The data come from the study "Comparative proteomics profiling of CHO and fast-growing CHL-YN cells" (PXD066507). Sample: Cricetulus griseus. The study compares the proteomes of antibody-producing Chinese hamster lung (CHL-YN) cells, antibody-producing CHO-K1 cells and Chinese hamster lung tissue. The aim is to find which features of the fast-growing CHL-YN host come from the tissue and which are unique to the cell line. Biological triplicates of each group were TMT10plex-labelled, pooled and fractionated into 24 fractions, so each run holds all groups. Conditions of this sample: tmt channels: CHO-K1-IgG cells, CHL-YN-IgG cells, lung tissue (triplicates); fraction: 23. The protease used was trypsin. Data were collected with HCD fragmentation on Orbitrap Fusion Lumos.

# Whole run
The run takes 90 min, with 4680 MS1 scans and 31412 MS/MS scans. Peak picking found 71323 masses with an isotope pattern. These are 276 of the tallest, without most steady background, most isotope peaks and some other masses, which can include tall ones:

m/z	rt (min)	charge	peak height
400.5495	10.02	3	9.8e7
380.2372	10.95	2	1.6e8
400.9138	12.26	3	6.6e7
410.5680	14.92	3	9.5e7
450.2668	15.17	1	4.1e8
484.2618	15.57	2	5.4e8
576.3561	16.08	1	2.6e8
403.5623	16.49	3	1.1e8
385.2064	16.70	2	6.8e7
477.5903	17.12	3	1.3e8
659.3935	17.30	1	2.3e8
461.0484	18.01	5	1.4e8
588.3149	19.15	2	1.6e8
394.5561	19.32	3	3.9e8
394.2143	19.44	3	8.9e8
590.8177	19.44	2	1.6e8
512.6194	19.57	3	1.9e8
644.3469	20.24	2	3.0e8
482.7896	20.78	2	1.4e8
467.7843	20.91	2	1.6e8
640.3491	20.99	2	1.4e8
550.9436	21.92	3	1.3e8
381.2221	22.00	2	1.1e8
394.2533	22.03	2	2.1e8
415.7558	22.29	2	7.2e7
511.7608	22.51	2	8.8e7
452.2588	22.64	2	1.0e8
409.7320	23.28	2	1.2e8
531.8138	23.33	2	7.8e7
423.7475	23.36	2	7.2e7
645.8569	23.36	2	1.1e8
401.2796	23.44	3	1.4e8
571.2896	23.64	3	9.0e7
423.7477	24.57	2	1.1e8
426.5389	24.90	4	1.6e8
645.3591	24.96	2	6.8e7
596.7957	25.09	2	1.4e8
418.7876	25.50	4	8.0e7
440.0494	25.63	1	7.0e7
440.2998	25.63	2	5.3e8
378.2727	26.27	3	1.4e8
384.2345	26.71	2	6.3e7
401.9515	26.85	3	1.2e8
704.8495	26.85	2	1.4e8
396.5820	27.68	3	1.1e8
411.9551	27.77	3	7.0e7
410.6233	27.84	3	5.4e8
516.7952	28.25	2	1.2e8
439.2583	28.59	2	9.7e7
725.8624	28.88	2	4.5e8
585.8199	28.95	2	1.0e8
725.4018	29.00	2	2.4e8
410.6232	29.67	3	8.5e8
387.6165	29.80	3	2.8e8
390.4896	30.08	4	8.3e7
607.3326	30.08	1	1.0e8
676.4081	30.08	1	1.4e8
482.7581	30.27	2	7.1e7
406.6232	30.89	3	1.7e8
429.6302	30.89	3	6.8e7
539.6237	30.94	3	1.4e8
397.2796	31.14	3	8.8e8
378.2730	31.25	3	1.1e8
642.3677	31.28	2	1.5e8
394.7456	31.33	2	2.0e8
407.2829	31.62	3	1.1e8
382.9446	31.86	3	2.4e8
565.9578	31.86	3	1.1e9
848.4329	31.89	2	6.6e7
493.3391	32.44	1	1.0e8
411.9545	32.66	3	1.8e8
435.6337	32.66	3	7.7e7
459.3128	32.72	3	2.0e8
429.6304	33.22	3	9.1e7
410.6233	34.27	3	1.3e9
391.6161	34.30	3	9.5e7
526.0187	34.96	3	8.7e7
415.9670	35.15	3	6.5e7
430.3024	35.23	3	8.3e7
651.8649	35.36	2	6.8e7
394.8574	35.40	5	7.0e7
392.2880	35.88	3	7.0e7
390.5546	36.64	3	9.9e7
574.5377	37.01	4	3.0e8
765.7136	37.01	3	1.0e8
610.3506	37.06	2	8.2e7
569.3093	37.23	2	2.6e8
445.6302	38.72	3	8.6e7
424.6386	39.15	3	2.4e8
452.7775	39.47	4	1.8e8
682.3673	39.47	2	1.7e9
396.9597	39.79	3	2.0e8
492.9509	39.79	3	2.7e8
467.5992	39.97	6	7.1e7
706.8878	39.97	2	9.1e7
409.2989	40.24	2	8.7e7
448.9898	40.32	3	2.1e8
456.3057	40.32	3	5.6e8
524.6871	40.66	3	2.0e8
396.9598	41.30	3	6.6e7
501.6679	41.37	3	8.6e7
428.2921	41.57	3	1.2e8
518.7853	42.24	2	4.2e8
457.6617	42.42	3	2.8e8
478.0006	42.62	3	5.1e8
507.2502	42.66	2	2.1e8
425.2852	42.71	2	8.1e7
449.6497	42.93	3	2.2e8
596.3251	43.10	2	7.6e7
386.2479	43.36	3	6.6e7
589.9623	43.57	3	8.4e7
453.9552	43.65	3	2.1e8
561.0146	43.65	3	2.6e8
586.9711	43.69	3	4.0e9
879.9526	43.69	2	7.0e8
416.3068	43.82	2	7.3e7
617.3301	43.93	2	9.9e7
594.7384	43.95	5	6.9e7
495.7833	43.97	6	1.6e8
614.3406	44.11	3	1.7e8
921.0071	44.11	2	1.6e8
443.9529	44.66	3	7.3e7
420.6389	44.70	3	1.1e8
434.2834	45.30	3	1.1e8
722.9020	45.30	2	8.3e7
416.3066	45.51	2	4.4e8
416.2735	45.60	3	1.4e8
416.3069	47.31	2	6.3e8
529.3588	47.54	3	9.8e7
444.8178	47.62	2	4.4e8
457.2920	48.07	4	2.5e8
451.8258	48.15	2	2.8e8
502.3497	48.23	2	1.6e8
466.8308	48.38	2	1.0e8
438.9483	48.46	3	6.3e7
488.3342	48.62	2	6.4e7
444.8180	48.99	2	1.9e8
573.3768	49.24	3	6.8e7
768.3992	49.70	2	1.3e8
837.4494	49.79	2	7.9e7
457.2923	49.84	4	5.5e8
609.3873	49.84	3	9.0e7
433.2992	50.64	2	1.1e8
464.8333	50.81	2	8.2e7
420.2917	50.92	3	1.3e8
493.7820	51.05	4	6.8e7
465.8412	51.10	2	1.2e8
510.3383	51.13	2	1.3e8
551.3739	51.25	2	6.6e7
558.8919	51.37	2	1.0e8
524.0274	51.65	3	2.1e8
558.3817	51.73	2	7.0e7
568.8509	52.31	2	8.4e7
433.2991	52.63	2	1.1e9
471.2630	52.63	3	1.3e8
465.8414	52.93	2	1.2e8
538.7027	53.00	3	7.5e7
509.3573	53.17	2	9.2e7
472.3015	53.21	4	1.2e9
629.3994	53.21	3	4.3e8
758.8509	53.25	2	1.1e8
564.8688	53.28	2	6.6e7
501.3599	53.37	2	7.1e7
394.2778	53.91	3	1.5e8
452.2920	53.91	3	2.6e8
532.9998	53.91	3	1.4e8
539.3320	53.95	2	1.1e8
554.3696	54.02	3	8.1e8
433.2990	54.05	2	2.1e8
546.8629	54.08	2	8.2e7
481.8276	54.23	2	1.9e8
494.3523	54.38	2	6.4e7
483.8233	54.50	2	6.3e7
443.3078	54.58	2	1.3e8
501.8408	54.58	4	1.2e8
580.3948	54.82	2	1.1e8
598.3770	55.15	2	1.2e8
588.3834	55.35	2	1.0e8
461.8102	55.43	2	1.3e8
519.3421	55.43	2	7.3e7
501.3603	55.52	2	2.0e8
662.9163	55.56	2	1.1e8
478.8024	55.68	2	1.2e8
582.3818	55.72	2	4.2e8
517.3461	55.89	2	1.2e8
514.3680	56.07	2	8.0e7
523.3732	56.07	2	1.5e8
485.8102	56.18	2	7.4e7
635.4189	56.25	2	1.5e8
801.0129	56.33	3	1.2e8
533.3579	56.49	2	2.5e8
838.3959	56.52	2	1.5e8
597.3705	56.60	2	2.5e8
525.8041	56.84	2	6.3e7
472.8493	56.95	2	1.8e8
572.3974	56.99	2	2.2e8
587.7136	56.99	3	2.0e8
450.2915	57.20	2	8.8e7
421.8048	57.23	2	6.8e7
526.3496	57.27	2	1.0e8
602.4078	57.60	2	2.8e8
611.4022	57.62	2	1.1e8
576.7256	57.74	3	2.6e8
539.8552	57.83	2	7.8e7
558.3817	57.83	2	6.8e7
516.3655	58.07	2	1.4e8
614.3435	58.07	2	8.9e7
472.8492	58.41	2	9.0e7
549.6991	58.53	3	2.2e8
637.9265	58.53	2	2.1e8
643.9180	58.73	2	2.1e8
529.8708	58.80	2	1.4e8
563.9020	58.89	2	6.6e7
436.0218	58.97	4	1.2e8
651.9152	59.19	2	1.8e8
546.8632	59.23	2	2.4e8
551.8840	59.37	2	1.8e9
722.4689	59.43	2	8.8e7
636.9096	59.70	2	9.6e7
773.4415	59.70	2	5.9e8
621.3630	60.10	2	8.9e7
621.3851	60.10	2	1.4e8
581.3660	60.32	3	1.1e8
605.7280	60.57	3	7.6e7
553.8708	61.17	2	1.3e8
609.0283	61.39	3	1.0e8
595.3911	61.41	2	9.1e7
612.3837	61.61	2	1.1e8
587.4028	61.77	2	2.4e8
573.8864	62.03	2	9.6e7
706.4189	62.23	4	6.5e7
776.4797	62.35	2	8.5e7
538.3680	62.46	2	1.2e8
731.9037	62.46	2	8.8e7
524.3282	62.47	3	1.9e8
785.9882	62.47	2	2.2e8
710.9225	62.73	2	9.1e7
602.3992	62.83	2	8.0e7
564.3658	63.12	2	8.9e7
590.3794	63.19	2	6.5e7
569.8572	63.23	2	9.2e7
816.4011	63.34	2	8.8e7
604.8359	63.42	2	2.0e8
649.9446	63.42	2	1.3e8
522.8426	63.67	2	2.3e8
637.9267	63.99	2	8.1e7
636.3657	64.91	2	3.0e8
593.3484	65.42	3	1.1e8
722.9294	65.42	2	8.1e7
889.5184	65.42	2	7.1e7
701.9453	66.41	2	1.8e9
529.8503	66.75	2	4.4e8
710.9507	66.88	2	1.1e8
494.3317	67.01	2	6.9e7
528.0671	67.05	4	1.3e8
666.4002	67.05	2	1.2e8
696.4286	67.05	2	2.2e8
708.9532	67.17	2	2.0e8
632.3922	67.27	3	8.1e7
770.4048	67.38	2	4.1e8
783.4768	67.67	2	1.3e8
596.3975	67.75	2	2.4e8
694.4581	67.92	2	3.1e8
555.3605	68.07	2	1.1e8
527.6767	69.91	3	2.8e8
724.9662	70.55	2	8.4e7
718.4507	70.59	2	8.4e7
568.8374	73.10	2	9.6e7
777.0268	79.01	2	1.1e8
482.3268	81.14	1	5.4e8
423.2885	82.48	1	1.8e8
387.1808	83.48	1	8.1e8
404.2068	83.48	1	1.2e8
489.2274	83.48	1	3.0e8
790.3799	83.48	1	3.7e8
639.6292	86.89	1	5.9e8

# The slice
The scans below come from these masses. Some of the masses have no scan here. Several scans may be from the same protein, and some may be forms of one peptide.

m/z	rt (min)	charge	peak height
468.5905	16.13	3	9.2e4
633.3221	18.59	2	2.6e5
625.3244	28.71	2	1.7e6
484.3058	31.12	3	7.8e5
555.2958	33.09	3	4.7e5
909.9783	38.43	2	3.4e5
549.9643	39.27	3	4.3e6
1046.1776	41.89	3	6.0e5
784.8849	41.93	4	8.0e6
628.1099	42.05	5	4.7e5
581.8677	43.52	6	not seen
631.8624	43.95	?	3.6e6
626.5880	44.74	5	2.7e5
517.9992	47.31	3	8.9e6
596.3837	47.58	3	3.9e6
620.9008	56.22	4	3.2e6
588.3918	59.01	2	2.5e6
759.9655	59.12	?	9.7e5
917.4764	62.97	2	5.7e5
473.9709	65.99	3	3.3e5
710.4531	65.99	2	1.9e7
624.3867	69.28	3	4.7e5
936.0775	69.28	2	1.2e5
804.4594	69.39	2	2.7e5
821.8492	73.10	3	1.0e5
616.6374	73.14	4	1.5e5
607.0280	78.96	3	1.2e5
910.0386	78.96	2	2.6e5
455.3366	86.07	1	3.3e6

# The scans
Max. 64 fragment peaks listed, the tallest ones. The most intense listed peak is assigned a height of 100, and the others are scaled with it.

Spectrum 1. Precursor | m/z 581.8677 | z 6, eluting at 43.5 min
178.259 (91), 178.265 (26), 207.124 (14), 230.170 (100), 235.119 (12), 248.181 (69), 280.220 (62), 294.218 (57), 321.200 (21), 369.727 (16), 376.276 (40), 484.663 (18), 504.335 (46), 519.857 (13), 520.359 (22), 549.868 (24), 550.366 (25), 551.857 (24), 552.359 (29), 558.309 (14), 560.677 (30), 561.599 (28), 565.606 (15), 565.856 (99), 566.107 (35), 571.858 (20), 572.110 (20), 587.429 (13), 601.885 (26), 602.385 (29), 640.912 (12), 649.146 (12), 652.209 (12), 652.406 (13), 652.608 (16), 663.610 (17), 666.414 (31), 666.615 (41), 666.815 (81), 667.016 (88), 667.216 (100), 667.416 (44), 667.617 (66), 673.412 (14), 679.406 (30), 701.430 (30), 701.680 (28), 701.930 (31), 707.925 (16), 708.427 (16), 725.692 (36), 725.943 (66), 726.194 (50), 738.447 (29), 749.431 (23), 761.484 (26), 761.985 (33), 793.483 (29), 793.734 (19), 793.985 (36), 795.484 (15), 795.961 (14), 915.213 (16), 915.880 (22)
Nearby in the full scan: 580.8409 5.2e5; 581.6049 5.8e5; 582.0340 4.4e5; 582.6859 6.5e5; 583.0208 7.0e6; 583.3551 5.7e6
Candidate: [TMT6plex]-K[TMT6plex]PPLAQK[TMT6plex]PSIAPRPDNQLNK[TMT6plex]K[TMT6plex], probability 65%
Source protein: Huntingtin-interacting protein 1-related protein (Hip1r, A0A8C2MJ00), if the peptide is right
Ions assigned:
230.170	tag ion
294.218	b1²⁺
376.276	y1
587.429	b1
601.885	y6²⁺
602.385	y6²⁺+i
679.406	y14³⁺
707.925	y8²⁺
708.427	y8²⁺+i

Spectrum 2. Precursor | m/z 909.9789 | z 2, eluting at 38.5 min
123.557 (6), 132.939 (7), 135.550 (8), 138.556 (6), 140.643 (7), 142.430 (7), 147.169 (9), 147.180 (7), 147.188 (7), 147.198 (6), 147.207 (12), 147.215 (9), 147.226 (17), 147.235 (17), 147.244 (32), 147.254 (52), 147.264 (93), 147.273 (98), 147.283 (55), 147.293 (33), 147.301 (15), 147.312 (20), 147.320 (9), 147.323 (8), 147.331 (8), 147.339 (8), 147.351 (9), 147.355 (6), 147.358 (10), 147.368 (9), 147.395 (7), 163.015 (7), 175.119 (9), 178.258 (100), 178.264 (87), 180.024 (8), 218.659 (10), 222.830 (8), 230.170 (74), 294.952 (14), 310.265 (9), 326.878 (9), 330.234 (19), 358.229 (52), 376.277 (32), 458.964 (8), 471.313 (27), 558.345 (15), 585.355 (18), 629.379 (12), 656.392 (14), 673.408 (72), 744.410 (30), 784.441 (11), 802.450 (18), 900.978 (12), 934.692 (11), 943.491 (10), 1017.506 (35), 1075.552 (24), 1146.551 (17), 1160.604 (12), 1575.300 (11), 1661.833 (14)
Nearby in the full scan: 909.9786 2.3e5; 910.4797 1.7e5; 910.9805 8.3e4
Candidate: [TMT6plex]-QLSADGTDEPAEK[TMT6plex], probability 99%
Source protein: ARB2 cotranscriptional regulator A (LOC100752273, A0A8C2MLP7)
Ions assigned:
230.170	tag ion
330.234	a1
358.229	b1
376.277	y1
471.313	b2
558.345	b3
629.379	b4
673.408	y4
744.410	b5
784.441	y5-H2O
802.450	y5
900.978	precursor-H2O²⁺
1017.506	b8
1075.552	y8
1146.551	b9

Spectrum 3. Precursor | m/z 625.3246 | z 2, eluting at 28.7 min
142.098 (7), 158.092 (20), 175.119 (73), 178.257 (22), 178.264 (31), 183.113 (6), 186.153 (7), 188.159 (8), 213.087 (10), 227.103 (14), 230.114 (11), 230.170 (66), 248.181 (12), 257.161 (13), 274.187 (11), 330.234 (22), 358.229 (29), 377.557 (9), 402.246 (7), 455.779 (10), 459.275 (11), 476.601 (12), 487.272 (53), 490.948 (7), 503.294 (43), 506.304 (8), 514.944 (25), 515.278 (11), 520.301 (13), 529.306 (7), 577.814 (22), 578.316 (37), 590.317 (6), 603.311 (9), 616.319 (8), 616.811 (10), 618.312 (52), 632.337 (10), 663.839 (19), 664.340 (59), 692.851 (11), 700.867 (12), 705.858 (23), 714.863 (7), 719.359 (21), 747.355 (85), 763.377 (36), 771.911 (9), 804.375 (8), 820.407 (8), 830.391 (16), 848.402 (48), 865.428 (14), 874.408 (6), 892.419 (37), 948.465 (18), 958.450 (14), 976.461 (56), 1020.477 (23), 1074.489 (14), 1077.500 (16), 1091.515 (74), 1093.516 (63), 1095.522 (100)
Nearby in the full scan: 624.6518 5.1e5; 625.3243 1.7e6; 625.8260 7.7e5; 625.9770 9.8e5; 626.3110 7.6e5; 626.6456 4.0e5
Candidate: [TMT6plex]-QEMETQVR, probability 99%
Source protein: Huntingtin-interacting protein 1-related protein (Hip1r, A0A8C2MJ00)
Ions assigned:
158.092	y1-NH3
175.119	y1
230.114	TQ internal
230.170	tag ion
257.161	y2-NH3
274.187	y2
330.234	a1
358.229	b1
402.246	y3
459.275	a2
487.272	b2
503.294	y4
590.317	a3
616.319	precursor-H2O²⁺
616.811	precursor-NH3²⁺
618.312	b3
632.337	y5
719.359	a4
747.355	b4
763.377	y6
820.407	a5
830.391	b5-H2O
848.402	b5
874.408	y7-H2O
892.419	y7
948.465	a6
958.450	b6-H2O
976.461	b6

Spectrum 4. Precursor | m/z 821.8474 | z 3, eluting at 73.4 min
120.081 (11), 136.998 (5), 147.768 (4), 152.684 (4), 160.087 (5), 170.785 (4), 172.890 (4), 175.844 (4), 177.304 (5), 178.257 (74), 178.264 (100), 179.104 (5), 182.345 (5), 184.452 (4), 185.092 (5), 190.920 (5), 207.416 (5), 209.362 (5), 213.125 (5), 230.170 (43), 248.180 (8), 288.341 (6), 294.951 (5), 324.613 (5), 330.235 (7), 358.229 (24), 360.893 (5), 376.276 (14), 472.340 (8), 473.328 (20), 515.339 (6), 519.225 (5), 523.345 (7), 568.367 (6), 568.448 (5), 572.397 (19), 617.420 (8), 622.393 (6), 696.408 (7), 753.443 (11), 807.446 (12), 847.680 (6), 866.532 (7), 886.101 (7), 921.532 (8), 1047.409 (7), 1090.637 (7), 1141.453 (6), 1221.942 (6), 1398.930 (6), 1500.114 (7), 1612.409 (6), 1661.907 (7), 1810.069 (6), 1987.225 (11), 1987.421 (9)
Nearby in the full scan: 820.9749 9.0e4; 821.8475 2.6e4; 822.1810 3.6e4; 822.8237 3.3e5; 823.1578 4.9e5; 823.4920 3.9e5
Candidate: [TMT6plex]-QPLQGILQLGQDLK[TMT6plex]PK[TMT6plex], probability 99%
Source protein: Huntingtin-interacting protein 1-related protein (Hip1r, A0A8C2MJ00)
Ions assigned:
230.170	tag ion
330.235	a1
358.229	b1
376.276	y1
472.340	y4²⁺
473.328	y2
568.367	b3
622.393	y7²⁺
753.443	b5
866.532	b6
1090.637	b8-NH3

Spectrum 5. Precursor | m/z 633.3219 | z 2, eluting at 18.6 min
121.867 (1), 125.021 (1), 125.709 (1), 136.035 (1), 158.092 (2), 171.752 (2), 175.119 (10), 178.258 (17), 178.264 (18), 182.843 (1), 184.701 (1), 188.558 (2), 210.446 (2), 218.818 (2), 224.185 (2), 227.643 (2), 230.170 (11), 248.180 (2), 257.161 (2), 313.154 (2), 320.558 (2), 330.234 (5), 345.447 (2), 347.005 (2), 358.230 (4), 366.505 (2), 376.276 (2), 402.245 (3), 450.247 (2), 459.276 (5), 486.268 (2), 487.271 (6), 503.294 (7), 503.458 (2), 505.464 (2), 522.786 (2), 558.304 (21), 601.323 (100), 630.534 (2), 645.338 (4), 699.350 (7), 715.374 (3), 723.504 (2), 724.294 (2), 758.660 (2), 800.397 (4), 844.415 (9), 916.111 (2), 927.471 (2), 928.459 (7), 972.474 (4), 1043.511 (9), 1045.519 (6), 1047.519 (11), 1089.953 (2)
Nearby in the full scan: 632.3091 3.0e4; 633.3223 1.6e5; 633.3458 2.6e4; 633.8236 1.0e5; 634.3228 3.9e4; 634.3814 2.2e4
Against scan 3, the neutral mass is about 15.99 Da heavier. Shared peaks include that scan's b1, b2, y1, y3 and y4.
Candidate: [TMT6plex]-QEM[Oxidation]ETQVR, probability 90%
Source protein: Huntingtin-interacting protein 1-related protein (Hip1r, A0A8C2MJ00)
Ions assigned:
158.092	y1-NH3
175.119	y1
230.170	tag ion
257.161	y2-NH3
330.234	a1
358.230	b1
402.245	y3
459.276	a2
486.268	y4-NH3
487.271	b2
503.294	y4
601.323	precursor-CH4SO²⁺
699.350	b4-CH4SO
715.374	y6-CH4SO
800.397	b5-CH4SO
844.415	y7-CH4SO
928.459	b6-CH4SO

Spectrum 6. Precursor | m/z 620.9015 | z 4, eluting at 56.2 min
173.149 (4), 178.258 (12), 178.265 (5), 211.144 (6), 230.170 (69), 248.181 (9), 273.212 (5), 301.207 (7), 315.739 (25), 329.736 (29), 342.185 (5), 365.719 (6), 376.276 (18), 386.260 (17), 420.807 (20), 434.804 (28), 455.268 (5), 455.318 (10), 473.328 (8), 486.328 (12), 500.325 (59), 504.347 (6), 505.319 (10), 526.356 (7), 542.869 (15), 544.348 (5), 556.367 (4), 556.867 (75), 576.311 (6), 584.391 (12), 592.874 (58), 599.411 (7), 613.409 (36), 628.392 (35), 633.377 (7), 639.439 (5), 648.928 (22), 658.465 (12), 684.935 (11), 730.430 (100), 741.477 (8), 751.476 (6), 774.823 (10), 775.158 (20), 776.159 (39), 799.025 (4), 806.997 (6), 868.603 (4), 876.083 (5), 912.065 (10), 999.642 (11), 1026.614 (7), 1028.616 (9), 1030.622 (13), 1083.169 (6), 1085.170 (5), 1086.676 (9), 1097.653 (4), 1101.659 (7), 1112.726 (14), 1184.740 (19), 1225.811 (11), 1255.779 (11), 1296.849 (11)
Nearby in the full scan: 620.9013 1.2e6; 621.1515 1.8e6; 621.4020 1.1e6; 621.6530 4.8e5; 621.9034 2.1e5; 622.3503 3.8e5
Candidate: [TMT6plex]-AK[TMT6plex]PLMLIAPK[TMT6plex]PQEK[TMT6plex], probability 99%
Source protein: Activity-dependent neuroprotector homeobox protein (Adnp, G3HEU6)
Ions assigned:
211.144	PL internal
230.170	tag ion
273.212	a1
301.207	b1
329.736	b2²⁺
342.185	PLM internal
365.719	y4²⁺
376.276	y1
434.804	b4²⁺
455.268	PLML internal
455.318	K[TMT6plex]P internal
500.325	b5²⁺
505.319	y2
526.356	APK[TMT6plex] internal
544.348	y5²⁺
556.867	b6²⁺
584.391	b10³⁺
592.874	y6²⁺
613.409	b7²⁺
628.392	y7²⁺
633.377	y3
639.439	IAPK[TMT6plex] internal
648.928	b8²⁺
658.465	b2
684.935	y8²⁺
730.430	y4
741.477	y9²⁺
806.997	y10²⁺
868.603	b4
876.083	b10²⁺
912.065	y12²⁺
999.642	b5
1112.726	b6
1184.740	y6
1225.811	b7
1255.779	y7
1296.849	b8

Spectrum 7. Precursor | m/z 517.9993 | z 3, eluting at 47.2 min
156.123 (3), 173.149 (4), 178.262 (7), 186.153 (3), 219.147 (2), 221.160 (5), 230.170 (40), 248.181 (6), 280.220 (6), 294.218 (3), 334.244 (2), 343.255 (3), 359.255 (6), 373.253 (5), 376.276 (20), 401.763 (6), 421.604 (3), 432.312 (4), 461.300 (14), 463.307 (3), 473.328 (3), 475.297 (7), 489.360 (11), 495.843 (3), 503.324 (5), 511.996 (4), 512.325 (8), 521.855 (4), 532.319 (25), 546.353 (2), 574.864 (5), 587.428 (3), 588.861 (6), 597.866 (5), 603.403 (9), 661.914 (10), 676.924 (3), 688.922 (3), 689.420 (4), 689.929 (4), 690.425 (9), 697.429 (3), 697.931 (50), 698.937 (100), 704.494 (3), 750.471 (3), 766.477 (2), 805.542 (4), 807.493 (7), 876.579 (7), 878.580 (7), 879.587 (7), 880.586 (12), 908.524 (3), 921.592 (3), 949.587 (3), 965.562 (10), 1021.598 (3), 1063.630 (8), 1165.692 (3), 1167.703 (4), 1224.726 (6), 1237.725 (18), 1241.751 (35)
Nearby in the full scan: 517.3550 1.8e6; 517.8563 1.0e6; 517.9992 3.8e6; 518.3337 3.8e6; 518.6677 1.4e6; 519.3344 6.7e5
Candidate: [TMT6plex]-K[TMT6plex]GTGFNLK[TMT6plex], probability 99%
Source protein: Serotransferrin (I79_003225, G3GZG6)
Ions assigned:
230.170	tag ion
294.218	b1²⁺
373.253	b3²⁺
376.276	y1
401.763	b4²⁺
475.297	b5²⁺
489.360	y2
511.996	precursor-H2O³⁺
512.325	precursor-NH3³⁺
532.319	b6²⁺
587.428	b1
588.861	b7²⁺
603.403	y3
750.471	y4
807.493	y5
921.592	a5
949.587	b5
965.562	y7
1063.630	b6

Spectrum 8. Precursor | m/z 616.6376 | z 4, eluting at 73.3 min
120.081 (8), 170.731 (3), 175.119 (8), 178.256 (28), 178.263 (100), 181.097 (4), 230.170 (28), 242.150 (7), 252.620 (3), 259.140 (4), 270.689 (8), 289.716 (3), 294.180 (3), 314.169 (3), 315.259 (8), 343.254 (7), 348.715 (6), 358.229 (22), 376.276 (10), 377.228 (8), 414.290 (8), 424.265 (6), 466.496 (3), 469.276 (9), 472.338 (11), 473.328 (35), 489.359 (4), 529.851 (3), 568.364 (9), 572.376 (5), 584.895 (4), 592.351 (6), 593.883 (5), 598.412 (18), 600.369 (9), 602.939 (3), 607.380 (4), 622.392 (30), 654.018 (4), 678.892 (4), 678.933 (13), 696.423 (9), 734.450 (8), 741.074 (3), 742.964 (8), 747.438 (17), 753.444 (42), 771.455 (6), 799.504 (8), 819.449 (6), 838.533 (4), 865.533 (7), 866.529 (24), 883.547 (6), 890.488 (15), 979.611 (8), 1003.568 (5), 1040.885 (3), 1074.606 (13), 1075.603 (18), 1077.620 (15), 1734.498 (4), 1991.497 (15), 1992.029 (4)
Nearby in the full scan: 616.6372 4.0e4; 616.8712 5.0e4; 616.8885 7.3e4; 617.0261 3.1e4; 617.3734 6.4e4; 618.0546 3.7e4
The same neutral mass as scan 4, in a different charge state and at about the same time. The peaks in common include that scan's b1, b3, b5, b6, y1, y2, y4²⁺ and y7²⁺.
Candidate: [TMT6plex]-QPLQGILQLGQDLK[TMT6plex]PK[TMT6plex], probability 99%
Source protein: Huntingtin-interacting protein 1-related protein (Hip1r, A0A8C2MJ00)
Ions assigned:
230.170	tag ion
358.229	b1
376.276	y1
472.338	y4²⁺
473.328	y2
529.851	y5²⁺
568.364	b3
593.883	y6²⁺
622.392	y7²⁺
678.933	y8²⁺
696.423	b4
734.450	y9-NH3²⁺
742.964	y9²⁺
753.444	b5
799.504	y10²⁺
838.533	a6
866.529	b6
979.611	b7

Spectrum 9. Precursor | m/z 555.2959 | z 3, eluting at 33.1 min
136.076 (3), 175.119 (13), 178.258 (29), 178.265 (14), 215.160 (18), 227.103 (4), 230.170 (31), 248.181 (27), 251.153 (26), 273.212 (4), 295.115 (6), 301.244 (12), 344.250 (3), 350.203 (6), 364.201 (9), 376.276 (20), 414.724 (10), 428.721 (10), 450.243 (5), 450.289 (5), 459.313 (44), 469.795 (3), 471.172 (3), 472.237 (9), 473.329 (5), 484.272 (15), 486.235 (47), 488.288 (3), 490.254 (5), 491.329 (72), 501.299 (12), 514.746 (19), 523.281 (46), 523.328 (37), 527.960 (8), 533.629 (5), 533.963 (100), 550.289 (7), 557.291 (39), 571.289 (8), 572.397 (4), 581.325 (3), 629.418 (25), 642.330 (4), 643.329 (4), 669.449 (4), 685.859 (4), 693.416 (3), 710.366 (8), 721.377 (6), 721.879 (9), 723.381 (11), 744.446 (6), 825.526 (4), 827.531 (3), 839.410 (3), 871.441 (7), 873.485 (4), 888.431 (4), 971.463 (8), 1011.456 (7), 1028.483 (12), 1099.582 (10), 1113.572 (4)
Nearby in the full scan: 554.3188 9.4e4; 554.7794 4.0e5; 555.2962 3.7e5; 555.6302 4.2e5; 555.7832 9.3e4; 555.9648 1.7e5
Candidate: [TMT6plex]-RDPEEDGIM[Oxidation]K[TMT6plex], probability 99%
Source protein: Cohesin subunit SA (Stag2, A0A8C2LM79)
Ions assigned:
230.170	tag ion
251.153	b2²⁺
364.201	b4²⁺
376.276	y1
428.721	b5²⁺
459.313	y2-CH4SO
471.172	DPEE internal
484.272	b2-NH3
486.235	b6²⁺
501.299	b2
514.746	b7²⁺
533.963	precursor-CH4SO³⁺
571.289	b8²⁺
572.397	y3-CH4SO
581.325	b3-NH3
629.418	y4-CH4SO
693.416	y4
710.366	b4-NH3
744.446	y5-CH4SO
839.410	b5-NH3
873.485	y6-CH4SO
971.463	b6
1011.456	b7-NH3
1028.483	b7
1099.582	y8-CH4SO

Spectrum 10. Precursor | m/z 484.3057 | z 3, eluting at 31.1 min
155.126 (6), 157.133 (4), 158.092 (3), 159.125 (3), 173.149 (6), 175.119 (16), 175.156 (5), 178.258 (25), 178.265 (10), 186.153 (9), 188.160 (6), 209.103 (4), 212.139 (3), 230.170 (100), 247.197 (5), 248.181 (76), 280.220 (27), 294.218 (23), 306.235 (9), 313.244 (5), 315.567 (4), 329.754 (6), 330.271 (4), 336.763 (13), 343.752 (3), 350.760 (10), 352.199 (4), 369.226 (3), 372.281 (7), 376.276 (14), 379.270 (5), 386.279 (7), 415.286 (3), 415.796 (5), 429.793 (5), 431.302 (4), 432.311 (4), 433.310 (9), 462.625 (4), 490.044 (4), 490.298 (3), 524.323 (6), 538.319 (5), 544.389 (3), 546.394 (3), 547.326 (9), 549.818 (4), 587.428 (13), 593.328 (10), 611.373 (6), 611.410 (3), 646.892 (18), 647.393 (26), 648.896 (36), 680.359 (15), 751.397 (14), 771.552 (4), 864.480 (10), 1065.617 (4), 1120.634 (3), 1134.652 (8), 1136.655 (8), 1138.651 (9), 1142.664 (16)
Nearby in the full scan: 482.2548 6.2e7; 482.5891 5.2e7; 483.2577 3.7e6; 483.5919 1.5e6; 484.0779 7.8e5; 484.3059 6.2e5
Candidate: [TMT6plex]-K[TMT6plex]LASGC[Carbamidomethyl]K[TMT6plex], probability 98%
Source protein: Notchless protein homolog 1 (Nle1, A0A9J7GD12)
Ions assigned:
230.170	tag ion
294.218	b1²⁺
350.760	b2²⁺
376.276	y1
386.279	b3²⁺
429.793	b4²⁺
538.319	b6²⁺
587.428	b1
593.328	y3
680.359	y4
751.397	y5
771.552	b3
864.480	y6

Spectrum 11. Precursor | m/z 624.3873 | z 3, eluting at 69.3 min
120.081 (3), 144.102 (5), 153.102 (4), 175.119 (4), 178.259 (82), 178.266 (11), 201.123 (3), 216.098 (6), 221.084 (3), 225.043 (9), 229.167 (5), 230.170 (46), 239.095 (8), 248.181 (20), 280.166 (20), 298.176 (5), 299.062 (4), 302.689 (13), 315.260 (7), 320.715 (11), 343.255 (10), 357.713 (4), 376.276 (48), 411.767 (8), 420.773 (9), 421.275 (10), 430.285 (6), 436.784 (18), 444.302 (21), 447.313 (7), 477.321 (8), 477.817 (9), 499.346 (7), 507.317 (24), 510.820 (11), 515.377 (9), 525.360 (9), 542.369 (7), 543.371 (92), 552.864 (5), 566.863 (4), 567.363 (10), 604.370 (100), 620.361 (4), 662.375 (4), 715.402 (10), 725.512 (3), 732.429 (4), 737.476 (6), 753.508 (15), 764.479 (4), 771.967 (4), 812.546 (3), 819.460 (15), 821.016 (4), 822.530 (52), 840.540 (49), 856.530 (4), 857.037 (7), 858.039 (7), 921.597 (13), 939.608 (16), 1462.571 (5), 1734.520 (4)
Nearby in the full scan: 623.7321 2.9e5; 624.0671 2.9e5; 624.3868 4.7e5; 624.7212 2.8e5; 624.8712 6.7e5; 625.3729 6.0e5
Candidate: [TMT6plex]-ITVPLSVISQPMK[TMT6plex], probability 99%
Source protein: Nuclear factor related to kappa-B-binding protein (Nfrkb, A0A9J7JFS6)
Ions assigned:
201.123	TV internal
216.098	SQ internal
230.170	tag ion
280.166	TVP-H2O internal
298.176	TVP internal
302.689	y3²⁺
315.260	a1
343.255	b1
376.276	y1
444.302	b2
507.317	y2
515.377	a3
525.360	b3-H2O
543.371	b3
604.370	y3
715.402	y4-NH3
725.512	a5
732.429	y4
753.508	b5
812.546	a6
819.460	y5
822.530	b6-H2O
840.540	b6
921.597	b7-H2O
939.608	b7

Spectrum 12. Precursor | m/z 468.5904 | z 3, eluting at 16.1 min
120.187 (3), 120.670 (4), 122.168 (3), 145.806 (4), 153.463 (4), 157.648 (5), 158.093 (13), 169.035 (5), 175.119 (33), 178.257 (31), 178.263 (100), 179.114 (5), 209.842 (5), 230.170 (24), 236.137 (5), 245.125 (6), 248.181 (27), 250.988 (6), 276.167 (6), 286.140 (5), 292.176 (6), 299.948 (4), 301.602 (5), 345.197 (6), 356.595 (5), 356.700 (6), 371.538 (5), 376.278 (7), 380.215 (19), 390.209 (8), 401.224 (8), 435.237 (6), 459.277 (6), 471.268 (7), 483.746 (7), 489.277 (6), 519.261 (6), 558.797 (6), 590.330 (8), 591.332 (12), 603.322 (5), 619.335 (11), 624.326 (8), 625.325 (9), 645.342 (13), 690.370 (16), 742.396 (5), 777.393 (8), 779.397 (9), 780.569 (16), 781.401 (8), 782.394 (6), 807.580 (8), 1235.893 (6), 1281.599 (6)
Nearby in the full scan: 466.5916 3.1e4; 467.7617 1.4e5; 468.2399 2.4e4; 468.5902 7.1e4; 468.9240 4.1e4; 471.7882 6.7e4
Candidate: [TMT6plex]-AASADRNVQSR, probability 95%
Source protein: Spliceosome associated factor 3, U4/U6 recycling protein (LOC100762447, A0A9J7FYV1)
Ions assigned:
158.093	y1-NH3
175.119	y1
230.170	tag ion
236.137	y4-H2O²⁺
245.125	y2-NH3
380.215	y6²⁺
390.209	y3
401.224	b6²⁺
459.277	b3
471.268	y4-H2O
489.277	y4
603.322	y5
645.342	b5
742.396	y6-NH3

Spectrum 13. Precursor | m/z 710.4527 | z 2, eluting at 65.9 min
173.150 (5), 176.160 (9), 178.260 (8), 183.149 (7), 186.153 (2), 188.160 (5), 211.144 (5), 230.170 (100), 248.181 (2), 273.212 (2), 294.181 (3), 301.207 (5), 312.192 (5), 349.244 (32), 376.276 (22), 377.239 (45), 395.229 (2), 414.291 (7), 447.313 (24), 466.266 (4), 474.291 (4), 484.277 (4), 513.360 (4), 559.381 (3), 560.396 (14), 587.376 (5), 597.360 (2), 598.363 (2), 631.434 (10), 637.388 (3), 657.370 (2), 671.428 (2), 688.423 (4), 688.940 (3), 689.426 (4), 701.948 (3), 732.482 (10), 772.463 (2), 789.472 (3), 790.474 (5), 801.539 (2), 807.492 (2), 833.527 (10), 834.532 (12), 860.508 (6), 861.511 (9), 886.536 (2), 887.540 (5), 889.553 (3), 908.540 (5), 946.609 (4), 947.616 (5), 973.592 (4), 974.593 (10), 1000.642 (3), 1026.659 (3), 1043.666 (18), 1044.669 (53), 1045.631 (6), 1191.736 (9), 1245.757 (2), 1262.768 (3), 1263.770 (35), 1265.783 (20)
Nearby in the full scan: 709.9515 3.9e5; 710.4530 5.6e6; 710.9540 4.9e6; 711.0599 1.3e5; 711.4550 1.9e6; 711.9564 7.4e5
Candidate: [TMT6plex]-FPLTTALAK[TMT6plex], probability 99%
Source protein: Chitinase-like protein 4 (LOC113831909, A0A9J7JCT4)
Ions assigned:
230.170	tag ion
294.181	PLT-H2O internal
312.192	PLT internal
349.244	a1
376.276	y1
377.239	b1
447.313	y2
474.291	b2
484.277	PLTTA internal
559.381	a3
560.396	y3
587.376	b3
597.360	PLTTAL internal
631.434	y4
688.423	b4
732.482	y5
789.472	b5
833.527	y6
860.508	b6
946.609	y7
973.592	b7
1043.666	y8

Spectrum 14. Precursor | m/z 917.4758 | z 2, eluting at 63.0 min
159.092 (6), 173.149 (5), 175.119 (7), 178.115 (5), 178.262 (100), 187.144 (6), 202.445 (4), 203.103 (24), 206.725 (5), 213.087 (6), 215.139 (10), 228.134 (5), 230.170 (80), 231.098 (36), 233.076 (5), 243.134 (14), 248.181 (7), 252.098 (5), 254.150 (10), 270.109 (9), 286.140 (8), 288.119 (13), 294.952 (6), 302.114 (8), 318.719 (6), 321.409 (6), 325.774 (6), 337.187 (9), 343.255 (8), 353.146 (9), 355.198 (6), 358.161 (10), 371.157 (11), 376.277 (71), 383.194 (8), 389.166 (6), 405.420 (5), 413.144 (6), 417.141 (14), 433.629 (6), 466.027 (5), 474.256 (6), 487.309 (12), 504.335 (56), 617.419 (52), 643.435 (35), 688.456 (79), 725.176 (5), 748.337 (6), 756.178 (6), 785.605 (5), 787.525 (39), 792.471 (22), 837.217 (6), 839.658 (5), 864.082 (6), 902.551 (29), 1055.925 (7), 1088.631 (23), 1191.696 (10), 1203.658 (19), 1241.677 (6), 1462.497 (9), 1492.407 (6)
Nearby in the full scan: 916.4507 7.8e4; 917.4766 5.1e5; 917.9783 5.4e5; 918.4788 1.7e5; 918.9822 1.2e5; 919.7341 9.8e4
Candidate: TEGTLEDWDVAIQK[TMT6plex], probability 99%
Source protein: Spliceosome associated factor 3, U4/U6 recycling protein (LOC100762447, A0A9J7FYV1)
Ions assigned:
159.092	imm. W
187.144	TL-CO internal
203.103	a2
213.087	b2-H2O
215.139	TL internal
230.170	tag ion
231.098	b2
243.134	LE internal
270.109	b3-H2O
286.140	DVA internal
288.119	b3
302.114	DW internal
358.161	LED internal
371.157	b4-H2O
376.277	y1
389.166	b4
417.141	DWD internal
487.309	y2-NH3
504.335	y2
617.419	y3
688.456	y4
787.525	y5
902.551	y6
1088.631	y7
1203.658	y8

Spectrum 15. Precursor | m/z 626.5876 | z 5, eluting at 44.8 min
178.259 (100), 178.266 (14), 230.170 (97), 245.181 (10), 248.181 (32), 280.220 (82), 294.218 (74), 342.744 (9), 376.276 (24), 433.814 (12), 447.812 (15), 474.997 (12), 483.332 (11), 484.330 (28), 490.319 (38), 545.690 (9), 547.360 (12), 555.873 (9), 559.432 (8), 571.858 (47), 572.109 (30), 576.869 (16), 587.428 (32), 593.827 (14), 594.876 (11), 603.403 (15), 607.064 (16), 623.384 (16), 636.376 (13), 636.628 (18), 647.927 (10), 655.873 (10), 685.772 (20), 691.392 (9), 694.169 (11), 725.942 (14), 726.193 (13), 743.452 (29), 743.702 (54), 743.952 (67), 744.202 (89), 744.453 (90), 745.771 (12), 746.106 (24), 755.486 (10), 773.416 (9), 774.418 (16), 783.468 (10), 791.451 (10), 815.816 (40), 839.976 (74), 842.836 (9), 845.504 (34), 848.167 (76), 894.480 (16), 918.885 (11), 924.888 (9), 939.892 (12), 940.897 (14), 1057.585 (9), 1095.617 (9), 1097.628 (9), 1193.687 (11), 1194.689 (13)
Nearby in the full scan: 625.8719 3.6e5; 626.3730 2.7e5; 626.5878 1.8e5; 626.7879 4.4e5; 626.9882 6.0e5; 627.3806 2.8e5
Candidate: [TMT6plex]-K[TMT6plex]PPLAQK[TMT6plex]PSIAPRPDNQLNK[TMT6plex], probability 99%
Source protein: Huntingtin-interacting protein 1-related protein (Hip1r, A0A8C2MJ00)
Ions assigned:
230.170	tag ion
294.218	b1²⁺
342.744	b2²⁺
376.276	y1
447.812	b4²⁺
483.332	b5²⁺
484.330	b7³⁺
490.319	y2
545.690	b9³⁺
547.360	b6²⁺
559.432	a1
587.428	b1
603.403	y3
607.064	b11³⁺
655.873	y9²⁺
691.392	y10²⁺
745.771	y16³⁺
746.106	y16³⁺+i
783.468	y17³⁺
791.451	y12²⁺
815.816	y18³⁺
839.976	y13²⁺
842.836	b17³⁺
845.504	y5
848.167	y19³⁺
1057.585	y7

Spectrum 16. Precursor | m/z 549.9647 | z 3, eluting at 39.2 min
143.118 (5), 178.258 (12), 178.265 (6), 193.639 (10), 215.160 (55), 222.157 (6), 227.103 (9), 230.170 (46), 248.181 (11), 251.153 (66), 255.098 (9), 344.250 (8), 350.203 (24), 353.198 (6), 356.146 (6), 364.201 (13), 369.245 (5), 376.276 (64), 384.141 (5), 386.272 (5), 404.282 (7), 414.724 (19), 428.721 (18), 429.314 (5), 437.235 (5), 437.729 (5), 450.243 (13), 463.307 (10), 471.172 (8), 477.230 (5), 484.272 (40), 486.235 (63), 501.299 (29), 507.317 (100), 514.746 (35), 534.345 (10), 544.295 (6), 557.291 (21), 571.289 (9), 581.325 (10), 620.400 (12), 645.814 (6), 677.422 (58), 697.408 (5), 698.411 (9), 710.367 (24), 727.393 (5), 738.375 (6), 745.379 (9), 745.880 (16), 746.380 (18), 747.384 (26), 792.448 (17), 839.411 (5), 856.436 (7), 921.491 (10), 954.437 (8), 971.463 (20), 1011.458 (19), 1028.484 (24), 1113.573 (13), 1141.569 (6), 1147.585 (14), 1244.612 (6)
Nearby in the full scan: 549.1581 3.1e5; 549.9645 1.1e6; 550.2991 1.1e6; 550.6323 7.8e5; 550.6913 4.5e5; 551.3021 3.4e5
Against scan 9, the neutral mass is about 15.99 Da lighter. Shared peaks include scan 9's b4²⁺, b5²⁺, b6, b6²⁺, b7, b7²⁺, b8²⁺ and y1. Moved by the same mass: scan 9's y4 to 677.422.
Candidate: [TMT6plex]-RDPEEDGIMK[TMT6plex], probability 99%
Source protein: Cohesin subunit SA (Stag2, A0A8C2LM79)
Ions assigned:
193.639	b1²⁺
227.103	PE internal
230.170	tag ion
251.153	b2²⁺
356.146	PEE internal
364.201	b4²⁺
376.276	y1
386.272	b1
428.721	b5²⁺
471.172	DPEE internal
477.230	b6-H2O²⁺
484.272	b2-NH3
486.235	b6²⁺
501.299	b2
507.317	y2
514.746	b7²⁺
571.289	b8²⁺
581.325	b3-NH3
620.400	y3
677.422	y4
710.367	b4-NH3
727.393	b4
792.448	y5
839.411	b5-NH3
856.436	b5
921.491	y6
954.437	b6-NH3
971.463	b6
1011.458	b7-NH3
1028.484	b7
1113.573	a8
1141.569	b8
1147.585	y8
1244.612	y9-H2O

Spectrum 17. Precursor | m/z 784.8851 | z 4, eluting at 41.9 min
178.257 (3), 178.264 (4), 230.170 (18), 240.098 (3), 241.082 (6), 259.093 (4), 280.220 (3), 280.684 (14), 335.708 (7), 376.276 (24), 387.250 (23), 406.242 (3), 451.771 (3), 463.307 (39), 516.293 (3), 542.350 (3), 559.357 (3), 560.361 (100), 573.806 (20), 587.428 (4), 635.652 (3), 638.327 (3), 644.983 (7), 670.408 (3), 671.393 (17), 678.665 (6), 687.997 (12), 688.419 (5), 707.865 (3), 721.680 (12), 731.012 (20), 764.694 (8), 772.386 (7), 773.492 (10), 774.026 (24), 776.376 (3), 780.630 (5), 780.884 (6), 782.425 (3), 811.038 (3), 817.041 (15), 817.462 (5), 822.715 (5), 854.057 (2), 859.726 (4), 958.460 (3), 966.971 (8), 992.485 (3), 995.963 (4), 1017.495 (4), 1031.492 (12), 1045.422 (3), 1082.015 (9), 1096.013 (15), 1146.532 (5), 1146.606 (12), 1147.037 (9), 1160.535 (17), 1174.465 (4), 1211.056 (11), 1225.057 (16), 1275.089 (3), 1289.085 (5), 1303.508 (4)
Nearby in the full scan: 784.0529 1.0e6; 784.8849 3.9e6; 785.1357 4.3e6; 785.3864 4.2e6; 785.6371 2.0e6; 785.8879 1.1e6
Candidate: [TMT6plex]-K[TMT6plex]ADEEDEREWGEEEEEQPSK[TMT6plex], probability 99%
Source protein: Spliceosome associated factor 3, U4/U6 recycling protein (LOC100762447, A0A9J7FYV1)
Ions assigned:
230.170	tag ion
241.082	EE-H2O internal
259.093	EE internal
280.684	y3²⁺
335.708	y4-H2O²⁺
376.276	y1
387.250	b3²⁺
451.771	b4²⁺
463.307	y2
516.293	b5²⁺
542.350	y3-H2O
560.361	y3
573.806	b6²⁺
587.428	b1
638.327	b7²⁺
644.983	b12³⁺
670.408	y4-H2O
671.393	y4-NH3
687.997	b13³⁺
688.419	y4
707.865	b8-NH3²⁺
731.012	b14³⁺
772.386	b9-NH3²⁺
773.492	b3
774.026	b15³⁺
780.630	precursor-NH3⁴⁺
780.884	precursor-NH3⁴⁺+i
817.041	b16³⁺
817.462	y5
859.726	b17³⁺
958.460	b12-NH3²⁺
966.971	b12²⁺
995.963	y14²⁺
1031.492	b13²⁺
1096.013	b14²⁺
1146.606	b6
1160.535	b15²⁺
1225.057	b16²⁺
1289.085	b17²⁺

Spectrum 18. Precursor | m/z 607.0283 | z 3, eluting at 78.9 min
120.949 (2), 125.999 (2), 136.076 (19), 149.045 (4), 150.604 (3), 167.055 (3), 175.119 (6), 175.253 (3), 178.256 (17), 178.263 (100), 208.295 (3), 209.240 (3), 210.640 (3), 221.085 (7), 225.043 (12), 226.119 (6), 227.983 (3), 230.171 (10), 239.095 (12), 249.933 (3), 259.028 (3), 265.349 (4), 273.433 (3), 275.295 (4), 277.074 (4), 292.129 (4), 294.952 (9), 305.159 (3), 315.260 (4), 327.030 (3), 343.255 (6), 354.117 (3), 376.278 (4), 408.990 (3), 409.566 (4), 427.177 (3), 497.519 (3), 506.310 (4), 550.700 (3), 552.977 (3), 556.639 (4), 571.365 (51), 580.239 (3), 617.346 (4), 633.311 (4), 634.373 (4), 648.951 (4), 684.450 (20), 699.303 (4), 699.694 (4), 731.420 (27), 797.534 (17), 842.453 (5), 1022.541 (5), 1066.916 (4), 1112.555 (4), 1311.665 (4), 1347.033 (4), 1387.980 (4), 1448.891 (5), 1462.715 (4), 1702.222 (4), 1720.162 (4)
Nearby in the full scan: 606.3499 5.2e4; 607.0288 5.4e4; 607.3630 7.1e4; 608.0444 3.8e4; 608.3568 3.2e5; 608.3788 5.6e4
Candidate: [TMT6plex]-IIDIIYQPQAIFR, probability 99%
Source protein: Notchless protein homolog 1 (Nle1, A0A9J7GD12)
Ions assigned:
136.076	imm. Y
175.119	y1
230.171	tag ion
305.159	y2-NH3
315.260	a1
343.255	b1
506.310	y4
571.365	b3
617.346	y5-NH3
634.373	y5
684.450	b4
731.420	y6
797.534	b5
842.453	y7-NH3
1022.541	y8

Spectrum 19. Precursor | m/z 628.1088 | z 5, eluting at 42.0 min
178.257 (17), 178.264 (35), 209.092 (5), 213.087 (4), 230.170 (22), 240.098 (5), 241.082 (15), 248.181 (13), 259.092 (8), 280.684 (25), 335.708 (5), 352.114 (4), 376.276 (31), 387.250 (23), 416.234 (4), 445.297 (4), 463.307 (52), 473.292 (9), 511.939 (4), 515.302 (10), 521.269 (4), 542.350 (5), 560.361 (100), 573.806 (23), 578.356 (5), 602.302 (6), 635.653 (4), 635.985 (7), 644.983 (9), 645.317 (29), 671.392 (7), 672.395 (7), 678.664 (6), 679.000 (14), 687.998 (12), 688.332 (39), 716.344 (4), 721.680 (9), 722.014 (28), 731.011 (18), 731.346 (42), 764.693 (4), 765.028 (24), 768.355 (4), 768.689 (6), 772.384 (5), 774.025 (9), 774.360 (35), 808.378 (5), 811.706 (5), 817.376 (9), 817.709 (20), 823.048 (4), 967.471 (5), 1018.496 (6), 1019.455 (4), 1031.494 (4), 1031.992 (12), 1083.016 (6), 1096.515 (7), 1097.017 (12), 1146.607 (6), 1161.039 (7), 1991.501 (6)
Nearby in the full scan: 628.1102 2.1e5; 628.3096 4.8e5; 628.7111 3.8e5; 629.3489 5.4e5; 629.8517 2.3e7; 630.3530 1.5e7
The same neutral mass as scan 17, in a different charge state and at about the same time. Recurring here: that scan's b13²⁺, b13³⁺, b14³⁺, b15³⁺, y1, y2, y3 and y3²⁺.
Candidate: [TMT6plex]-K[TMT6plex]ADEEDEREWGEEEEEQPSK[TMT6plex], probability 90%
Source protein: Spliceosome associated factor 3, U4/U6 recycling protein (LOC100762447, A0A9J7FYV1)
Ions assigned:
230.170	tag ion
280.684	y3²⁺
335.708	y4-H2O²⁺
376.276	y1
387.250	b3²⁺
445.297	y2-H2O
463.307	y2
542.350	y3-H2O
560.361	y3
573.806	b6²⁺
644.983	b12³⁺
671.392	y4-NH3
687.998	b13³⁺
731.011	b14³⁺
731.346	b14³⁺+i
772.384	b9-NH3²⁺
774.025	b15³⁺
1031.494	b13²⁺
1146.607	b6

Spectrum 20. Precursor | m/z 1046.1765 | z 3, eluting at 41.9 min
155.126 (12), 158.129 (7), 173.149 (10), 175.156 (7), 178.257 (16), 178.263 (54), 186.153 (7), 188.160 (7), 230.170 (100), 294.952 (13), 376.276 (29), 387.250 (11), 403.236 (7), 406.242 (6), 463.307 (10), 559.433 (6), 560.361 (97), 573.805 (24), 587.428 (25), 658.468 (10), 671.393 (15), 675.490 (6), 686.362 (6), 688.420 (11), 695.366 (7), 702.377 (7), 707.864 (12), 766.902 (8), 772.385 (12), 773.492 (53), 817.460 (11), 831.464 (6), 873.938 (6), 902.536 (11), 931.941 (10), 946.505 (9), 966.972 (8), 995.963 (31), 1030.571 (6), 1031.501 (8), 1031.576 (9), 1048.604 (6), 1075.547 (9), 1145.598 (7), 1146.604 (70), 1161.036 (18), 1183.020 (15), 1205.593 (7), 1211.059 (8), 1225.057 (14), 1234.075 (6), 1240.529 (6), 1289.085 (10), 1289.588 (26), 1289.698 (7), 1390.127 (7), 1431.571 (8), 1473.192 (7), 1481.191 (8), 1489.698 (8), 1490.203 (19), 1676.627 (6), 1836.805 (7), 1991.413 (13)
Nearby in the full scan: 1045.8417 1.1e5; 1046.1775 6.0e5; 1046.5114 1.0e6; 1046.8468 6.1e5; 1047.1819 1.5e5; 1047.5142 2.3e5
Same neutral mass as scan 19, in a different charge state and at about the same time. Shared peaks include that scan's b3²⁺, b6, b6²⁺, b13²⁺, y1, y2 and y3.
Candidate: [TMT6plex]-K[TMT6plex]ADEEDEREWGEEEEEQPSK[TMT6plex], probability 99%
Source protein: Spliceosome associated factor 3, U4/U6 recycling protein (LOC100762447, A0A9J7FYV1)
Ions assigned:
230.170	tag ion
376.276	y1
387.250	b3²⁺
463.307	y2
559.433	a1
560.361	y3
573.805	b6²⁺
587.428	b1
658.468	b2
671.393	y4-NH3
688.420	y4
707.864	b8-NH3²⁺
772.385	b9-NH3²⁺
773.492	b3
817.460	y5
873.938	b10²⁺
902.536	b4
946.505	y6
966.972	b12²⁺
995.963	y14²⁺
1031.501	b13²⁺
1031.576	b5
1075.547	y7
1146.604	b6
1225.057	b16²⁺
1289.085	b17²⁺
1289.588	b17²⁺+i

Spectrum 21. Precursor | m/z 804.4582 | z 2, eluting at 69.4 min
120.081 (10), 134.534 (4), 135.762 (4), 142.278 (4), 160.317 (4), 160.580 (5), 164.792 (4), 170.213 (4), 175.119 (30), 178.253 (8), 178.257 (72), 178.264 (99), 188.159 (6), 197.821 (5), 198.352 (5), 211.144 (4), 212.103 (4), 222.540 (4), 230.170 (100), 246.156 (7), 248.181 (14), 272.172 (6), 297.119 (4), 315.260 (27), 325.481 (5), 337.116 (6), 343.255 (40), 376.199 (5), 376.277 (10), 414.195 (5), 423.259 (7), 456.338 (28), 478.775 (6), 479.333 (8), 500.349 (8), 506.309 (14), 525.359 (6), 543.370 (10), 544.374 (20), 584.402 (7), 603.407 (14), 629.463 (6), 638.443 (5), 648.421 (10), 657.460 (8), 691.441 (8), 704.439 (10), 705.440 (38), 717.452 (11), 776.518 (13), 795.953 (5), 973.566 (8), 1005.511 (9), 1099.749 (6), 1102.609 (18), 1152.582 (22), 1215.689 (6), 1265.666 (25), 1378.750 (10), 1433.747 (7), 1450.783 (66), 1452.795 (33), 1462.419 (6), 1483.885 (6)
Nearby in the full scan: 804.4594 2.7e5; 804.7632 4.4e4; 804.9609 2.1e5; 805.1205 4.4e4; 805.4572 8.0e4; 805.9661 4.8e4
Candidate: [TMT6plex]-ILFNQQELFAR, probability 99%
Source protein: Serotransferrin (I79_003225, G3GZG6)
Ions assigned:
120.081	imm. F
175.119	y1
230.170	tag ion
246.156	y2
315.260	a1
343.255	b1
376.199	y3-NH3
456.338	b2
506.309	y4
603.407	b3
717.452	b4
795.953	precursor-NH3²⁺
973.566	b6
1005.511	y8
1102.609	b7
1152.582	y9
1215.689	b8
1265.666	y10

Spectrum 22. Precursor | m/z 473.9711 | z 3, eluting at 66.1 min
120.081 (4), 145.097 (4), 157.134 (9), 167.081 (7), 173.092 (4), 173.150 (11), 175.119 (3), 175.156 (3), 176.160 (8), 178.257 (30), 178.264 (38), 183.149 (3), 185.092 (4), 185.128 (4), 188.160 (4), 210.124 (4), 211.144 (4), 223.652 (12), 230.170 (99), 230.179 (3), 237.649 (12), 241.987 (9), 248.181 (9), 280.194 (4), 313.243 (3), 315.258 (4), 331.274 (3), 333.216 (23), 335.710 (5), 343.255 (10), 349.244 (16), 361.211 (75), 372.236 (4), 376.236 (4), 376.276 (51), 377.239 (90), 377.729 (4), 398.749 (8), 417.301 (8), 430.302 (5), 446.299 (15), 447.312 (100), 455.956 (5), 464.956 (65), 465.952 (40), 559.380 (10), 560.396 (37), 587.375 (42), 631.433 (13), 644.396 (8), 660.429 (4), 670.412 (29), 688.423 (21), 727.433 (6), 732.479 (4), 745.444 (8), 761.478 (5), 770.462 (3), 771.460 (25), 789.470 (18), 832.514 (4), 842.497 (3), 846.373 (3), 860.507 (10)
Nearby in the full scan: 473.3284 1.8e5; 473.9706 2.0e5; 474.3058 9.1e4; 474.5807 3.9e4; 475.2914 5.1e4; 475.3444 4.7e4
The same neutral mass as scan 13, in a different charge state and at about the same time. Shared peaks include that scan's b4, b5, b6, y1, y2, y3, y4 and y5.
Candidate: [TMT6plex]-FPLTTALAK[TMT6plex], probability 99%
Source protein: Chitinase-like protein 4 (LOC113831909, A0A9J7JCT4)
Ions assigned:
120.081	imm. F
145.097	TA-CO internal
157.134	AL-CO internal
173.092	TA internal
183.149	PL-CO internal
185.128	AL internal
211.144	PL internal
230.170	tag ion
349.244	a1
376.276	y1
377.239	b1
446.299	a2
447.312	y2
559.380	a3
560.396	y3
587.375	b3
631.433	y4
660.429	a4
670.412	b4-H2O
688.423	b4
732.479	y5
761.478	a5
771.460	b5-H2O
789.470	b5
832.514	a6
842.497	b6-H2O
860.507	b6

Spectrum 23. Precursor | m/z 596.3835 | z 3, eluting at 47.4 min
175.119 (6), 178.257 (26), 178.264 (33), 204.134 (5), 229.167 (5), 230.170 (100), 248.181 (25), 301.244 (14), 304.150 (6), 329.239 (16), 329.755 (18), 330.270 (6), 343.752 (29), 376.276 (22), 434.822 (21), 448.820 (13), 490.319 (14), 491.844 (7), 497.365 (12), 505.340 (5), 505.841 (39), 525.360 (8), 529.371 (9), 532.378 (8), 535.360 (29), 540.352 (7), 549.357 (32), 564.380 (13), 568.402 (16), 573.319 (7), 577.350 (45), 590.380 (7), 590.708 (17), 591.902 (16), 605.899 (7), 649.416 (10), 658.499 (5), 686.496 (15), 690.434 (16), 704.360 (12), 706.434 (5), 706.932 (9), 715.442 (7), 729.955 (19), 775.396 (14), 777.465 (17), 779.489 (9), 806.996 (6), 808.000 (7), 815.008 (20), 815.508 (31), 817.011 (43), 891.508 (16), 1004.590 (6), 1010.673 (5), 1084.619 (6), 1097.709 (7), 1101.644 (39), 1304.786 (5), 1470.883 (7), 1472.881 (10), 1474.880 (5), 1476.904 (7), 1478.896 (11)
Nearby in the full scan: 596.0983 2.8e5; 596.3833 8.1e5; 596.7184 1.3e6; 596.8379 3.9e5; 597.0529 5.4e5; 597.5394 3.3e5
Candidate: [TMT6plex]-VK[TMT6plex]PLNSLSNK[TMT6plex], probability 99%
Source protein: 5'-nucleotidase domain-containing protein 1 (Nt5dc1, A0A8C2MJB2)
Ions assigned:
230.170	tag ion
301.244	a1
329.239	b1
343.752	b2²⁺
376.276	y1
448.820	b4²⁺
490.319	y2
505.841	b5²⁺
540.352	b6-H2O²⁺
549.357	b6²⁺
568.402	K[TMT6plex]PL internal
577.350	y3
590.380	precursor-H2O³⁺
590.708	precursor-NH3³⁺
605.899	b7²⁺
649.416	b8²⁺
658.499	a2
686.496	b2
690.434	y4
706.434	b9²⁺
706.932	b9²⁺+i
729.955	y9²⁺
777.465	y5
891.508	y6
1004.590	y7
1010.673	b5
1084.619	y8-NH3
1097.709	b6
1101.644	y8

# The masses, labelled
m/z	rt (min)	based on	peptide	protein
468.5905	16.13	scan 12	[TMT6plex]-AASADRNVQSR	Spliceosome associated factor 3, U4/U6 recycling protein (A0A9J7FYV1)
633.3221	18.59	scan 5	[TMT6plex]-QEM[Oxidation]ETQVR	Hip1r
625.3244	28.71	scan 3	[TMT6plex]-QEMETQVR	Hip1r
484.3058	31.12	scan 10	[TMT6plex]-K[TMT6plex]LASGC[Carbamidomethyl]K[TMT6plex]	Nle1
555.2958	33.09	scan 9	[TMT6plex]-RDPEEDGIM[Oxidation]K[TMT6plex]	Stag2
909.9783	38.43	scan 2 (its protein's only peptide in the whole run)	[TMT6plex]-QLSADGTDEPAEK[TMT6plex]	ARB2 cotranscriptional regulator A (A0A8C2MLP7) (rests on one peptide)
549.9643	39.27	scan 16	[TMT6plex]-RDPEEDGIMK[TMT6plex]	Stag2
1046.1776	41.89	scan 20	[TMT6plex]-K[TMT6plex]ADEEDEREWGEEEEEQPSK[TMT6plex]	Spliceosome associated factor 3, U4/U6 recycling protein (A0A9J7FYV1)
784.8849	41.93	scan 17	[TMT6plex]-K[TMT6plex]ADEEDEREWGEEEEEQPSK[TMT6plex]	Spliceosome associated factor 3, U4/U6 recycling protein (A0A9J7FYV1)
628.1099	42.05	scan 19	[TMT6plex]-K[TMT6plex]ADEEDEREWGEEEEEQPSK[TMT6plex]	Spliceosome associated factor 3, U4/U6 recycling protein (A0A9J7FYV1)
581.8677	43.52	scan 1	[TMT6plex]-K[TMT6plex]PPLAQK[TMT6plex]PSIAPRPDNQLNK[TMT6plex]K[TMT6plex] (uncertain)	Hip1r, if the peptide is right
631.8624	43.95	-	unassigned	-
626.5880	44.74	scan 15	[TMT6plex]-K[TMT6plex]PPLAQK[TMT6plex]PSIAPRPDNQLNK[TMT6plex]	Hip1r
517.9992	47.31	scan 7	[TMT6plex]-K[TMT6plex]GTGFNLK[TMT6plex]	Serotransferrin (G3GZG6)
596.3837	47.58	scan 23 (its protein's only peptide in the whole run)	[TMT6plex]-VK[TMT6plex]PLNSLSNK[TMT6plex]	Nt5dc1 (rests on one peptide)
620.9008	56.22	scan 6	[TMT6plex]-AK[TMT6plex]PLMLIAPK[TMT6plex]PQEK[TMT6plex]	Adnp
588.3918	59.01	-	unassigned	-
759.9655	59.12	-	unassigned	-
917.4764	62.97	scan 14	TEGTLEDWDVAIQK[TMT6plex]	Spliceosome associated factor 3, U4/U6 recycling protein (A0A9J7FYV1)
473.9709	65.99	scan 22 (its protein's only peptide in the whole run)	[TMT6plex]-FPLTTALAK[TMT6plex]	Chitinase-like protein 4 (A0A9J7JCT4) (rests on one peptide)
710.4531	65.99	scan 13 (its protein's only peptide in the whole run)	[TMT6plex]-FPLTTALAK[TMT6plex]	Chitinase-like protein 4 (A0A9J7JCT4) (rests on one peptide)
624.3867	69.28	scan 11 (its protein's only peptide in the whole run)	[TMT6plex]-ITVPLSVISQPMK[TMT6plex]	Nfrkb (rests on one peptide)
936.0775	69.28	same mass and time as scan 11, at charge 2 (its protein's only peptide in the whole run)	[TMT6plex]-ITVPLSVISQPMK[TMT6plex]	Nfrkb (rests on one peptide)
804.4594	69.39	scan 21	[TMT6plex]-ILFNQQELFAR	Serotransferrin (G3GZG6)
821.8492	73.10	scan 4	[TMT6plex]-QPLQGILQLGQDLK[TMT6plex]PK[TMT6plex]	Hip1r
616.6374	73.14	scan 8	[TMT6plex]-QPLQGILQLGQDLK[TMT6plex]PK[TMT6plex]	Hip1r
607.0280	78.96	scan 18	[TMT6plex]-IIDIIYQPQAIFR	Nle1
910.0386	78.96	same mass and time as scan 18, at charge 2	[TMT6plex]-IIDIIYQPQAIFR	Nle1
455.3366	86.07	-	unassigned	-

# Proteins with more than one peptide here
- Scans 3, 4, 5, 8 and 15: 3 peptides of Huntingtin-interacting protein 1-related protein (Hip1r, A0A8C2MJ00). These scans cover residues 755-770, 979-986 and 1037-1056 of its 1068 residues. Scan 1 may belong here too.
- Scans 7 and 21: 2 peptides of Serotransferrin (I79_003225, G3GZG6). These scans cover residues 507-517 and 682-689 of its 1227 residues.
- Scans 10 and 18: 2 peptides of Notchless protein homolog 1 (Nle1, A0A9J7GD12). These scans cover residues 89-101 and 172-178 of its 487 residues.
- Scans 12, 14, 17, 19 and 20: 3 peptides of Spliceosome associated factor 3, U4/U6 recycling protein (LOC100762447, A0A9J7FYV1). These scans cover residues 31-41, 574-587 and 643-662 of its 980 residues.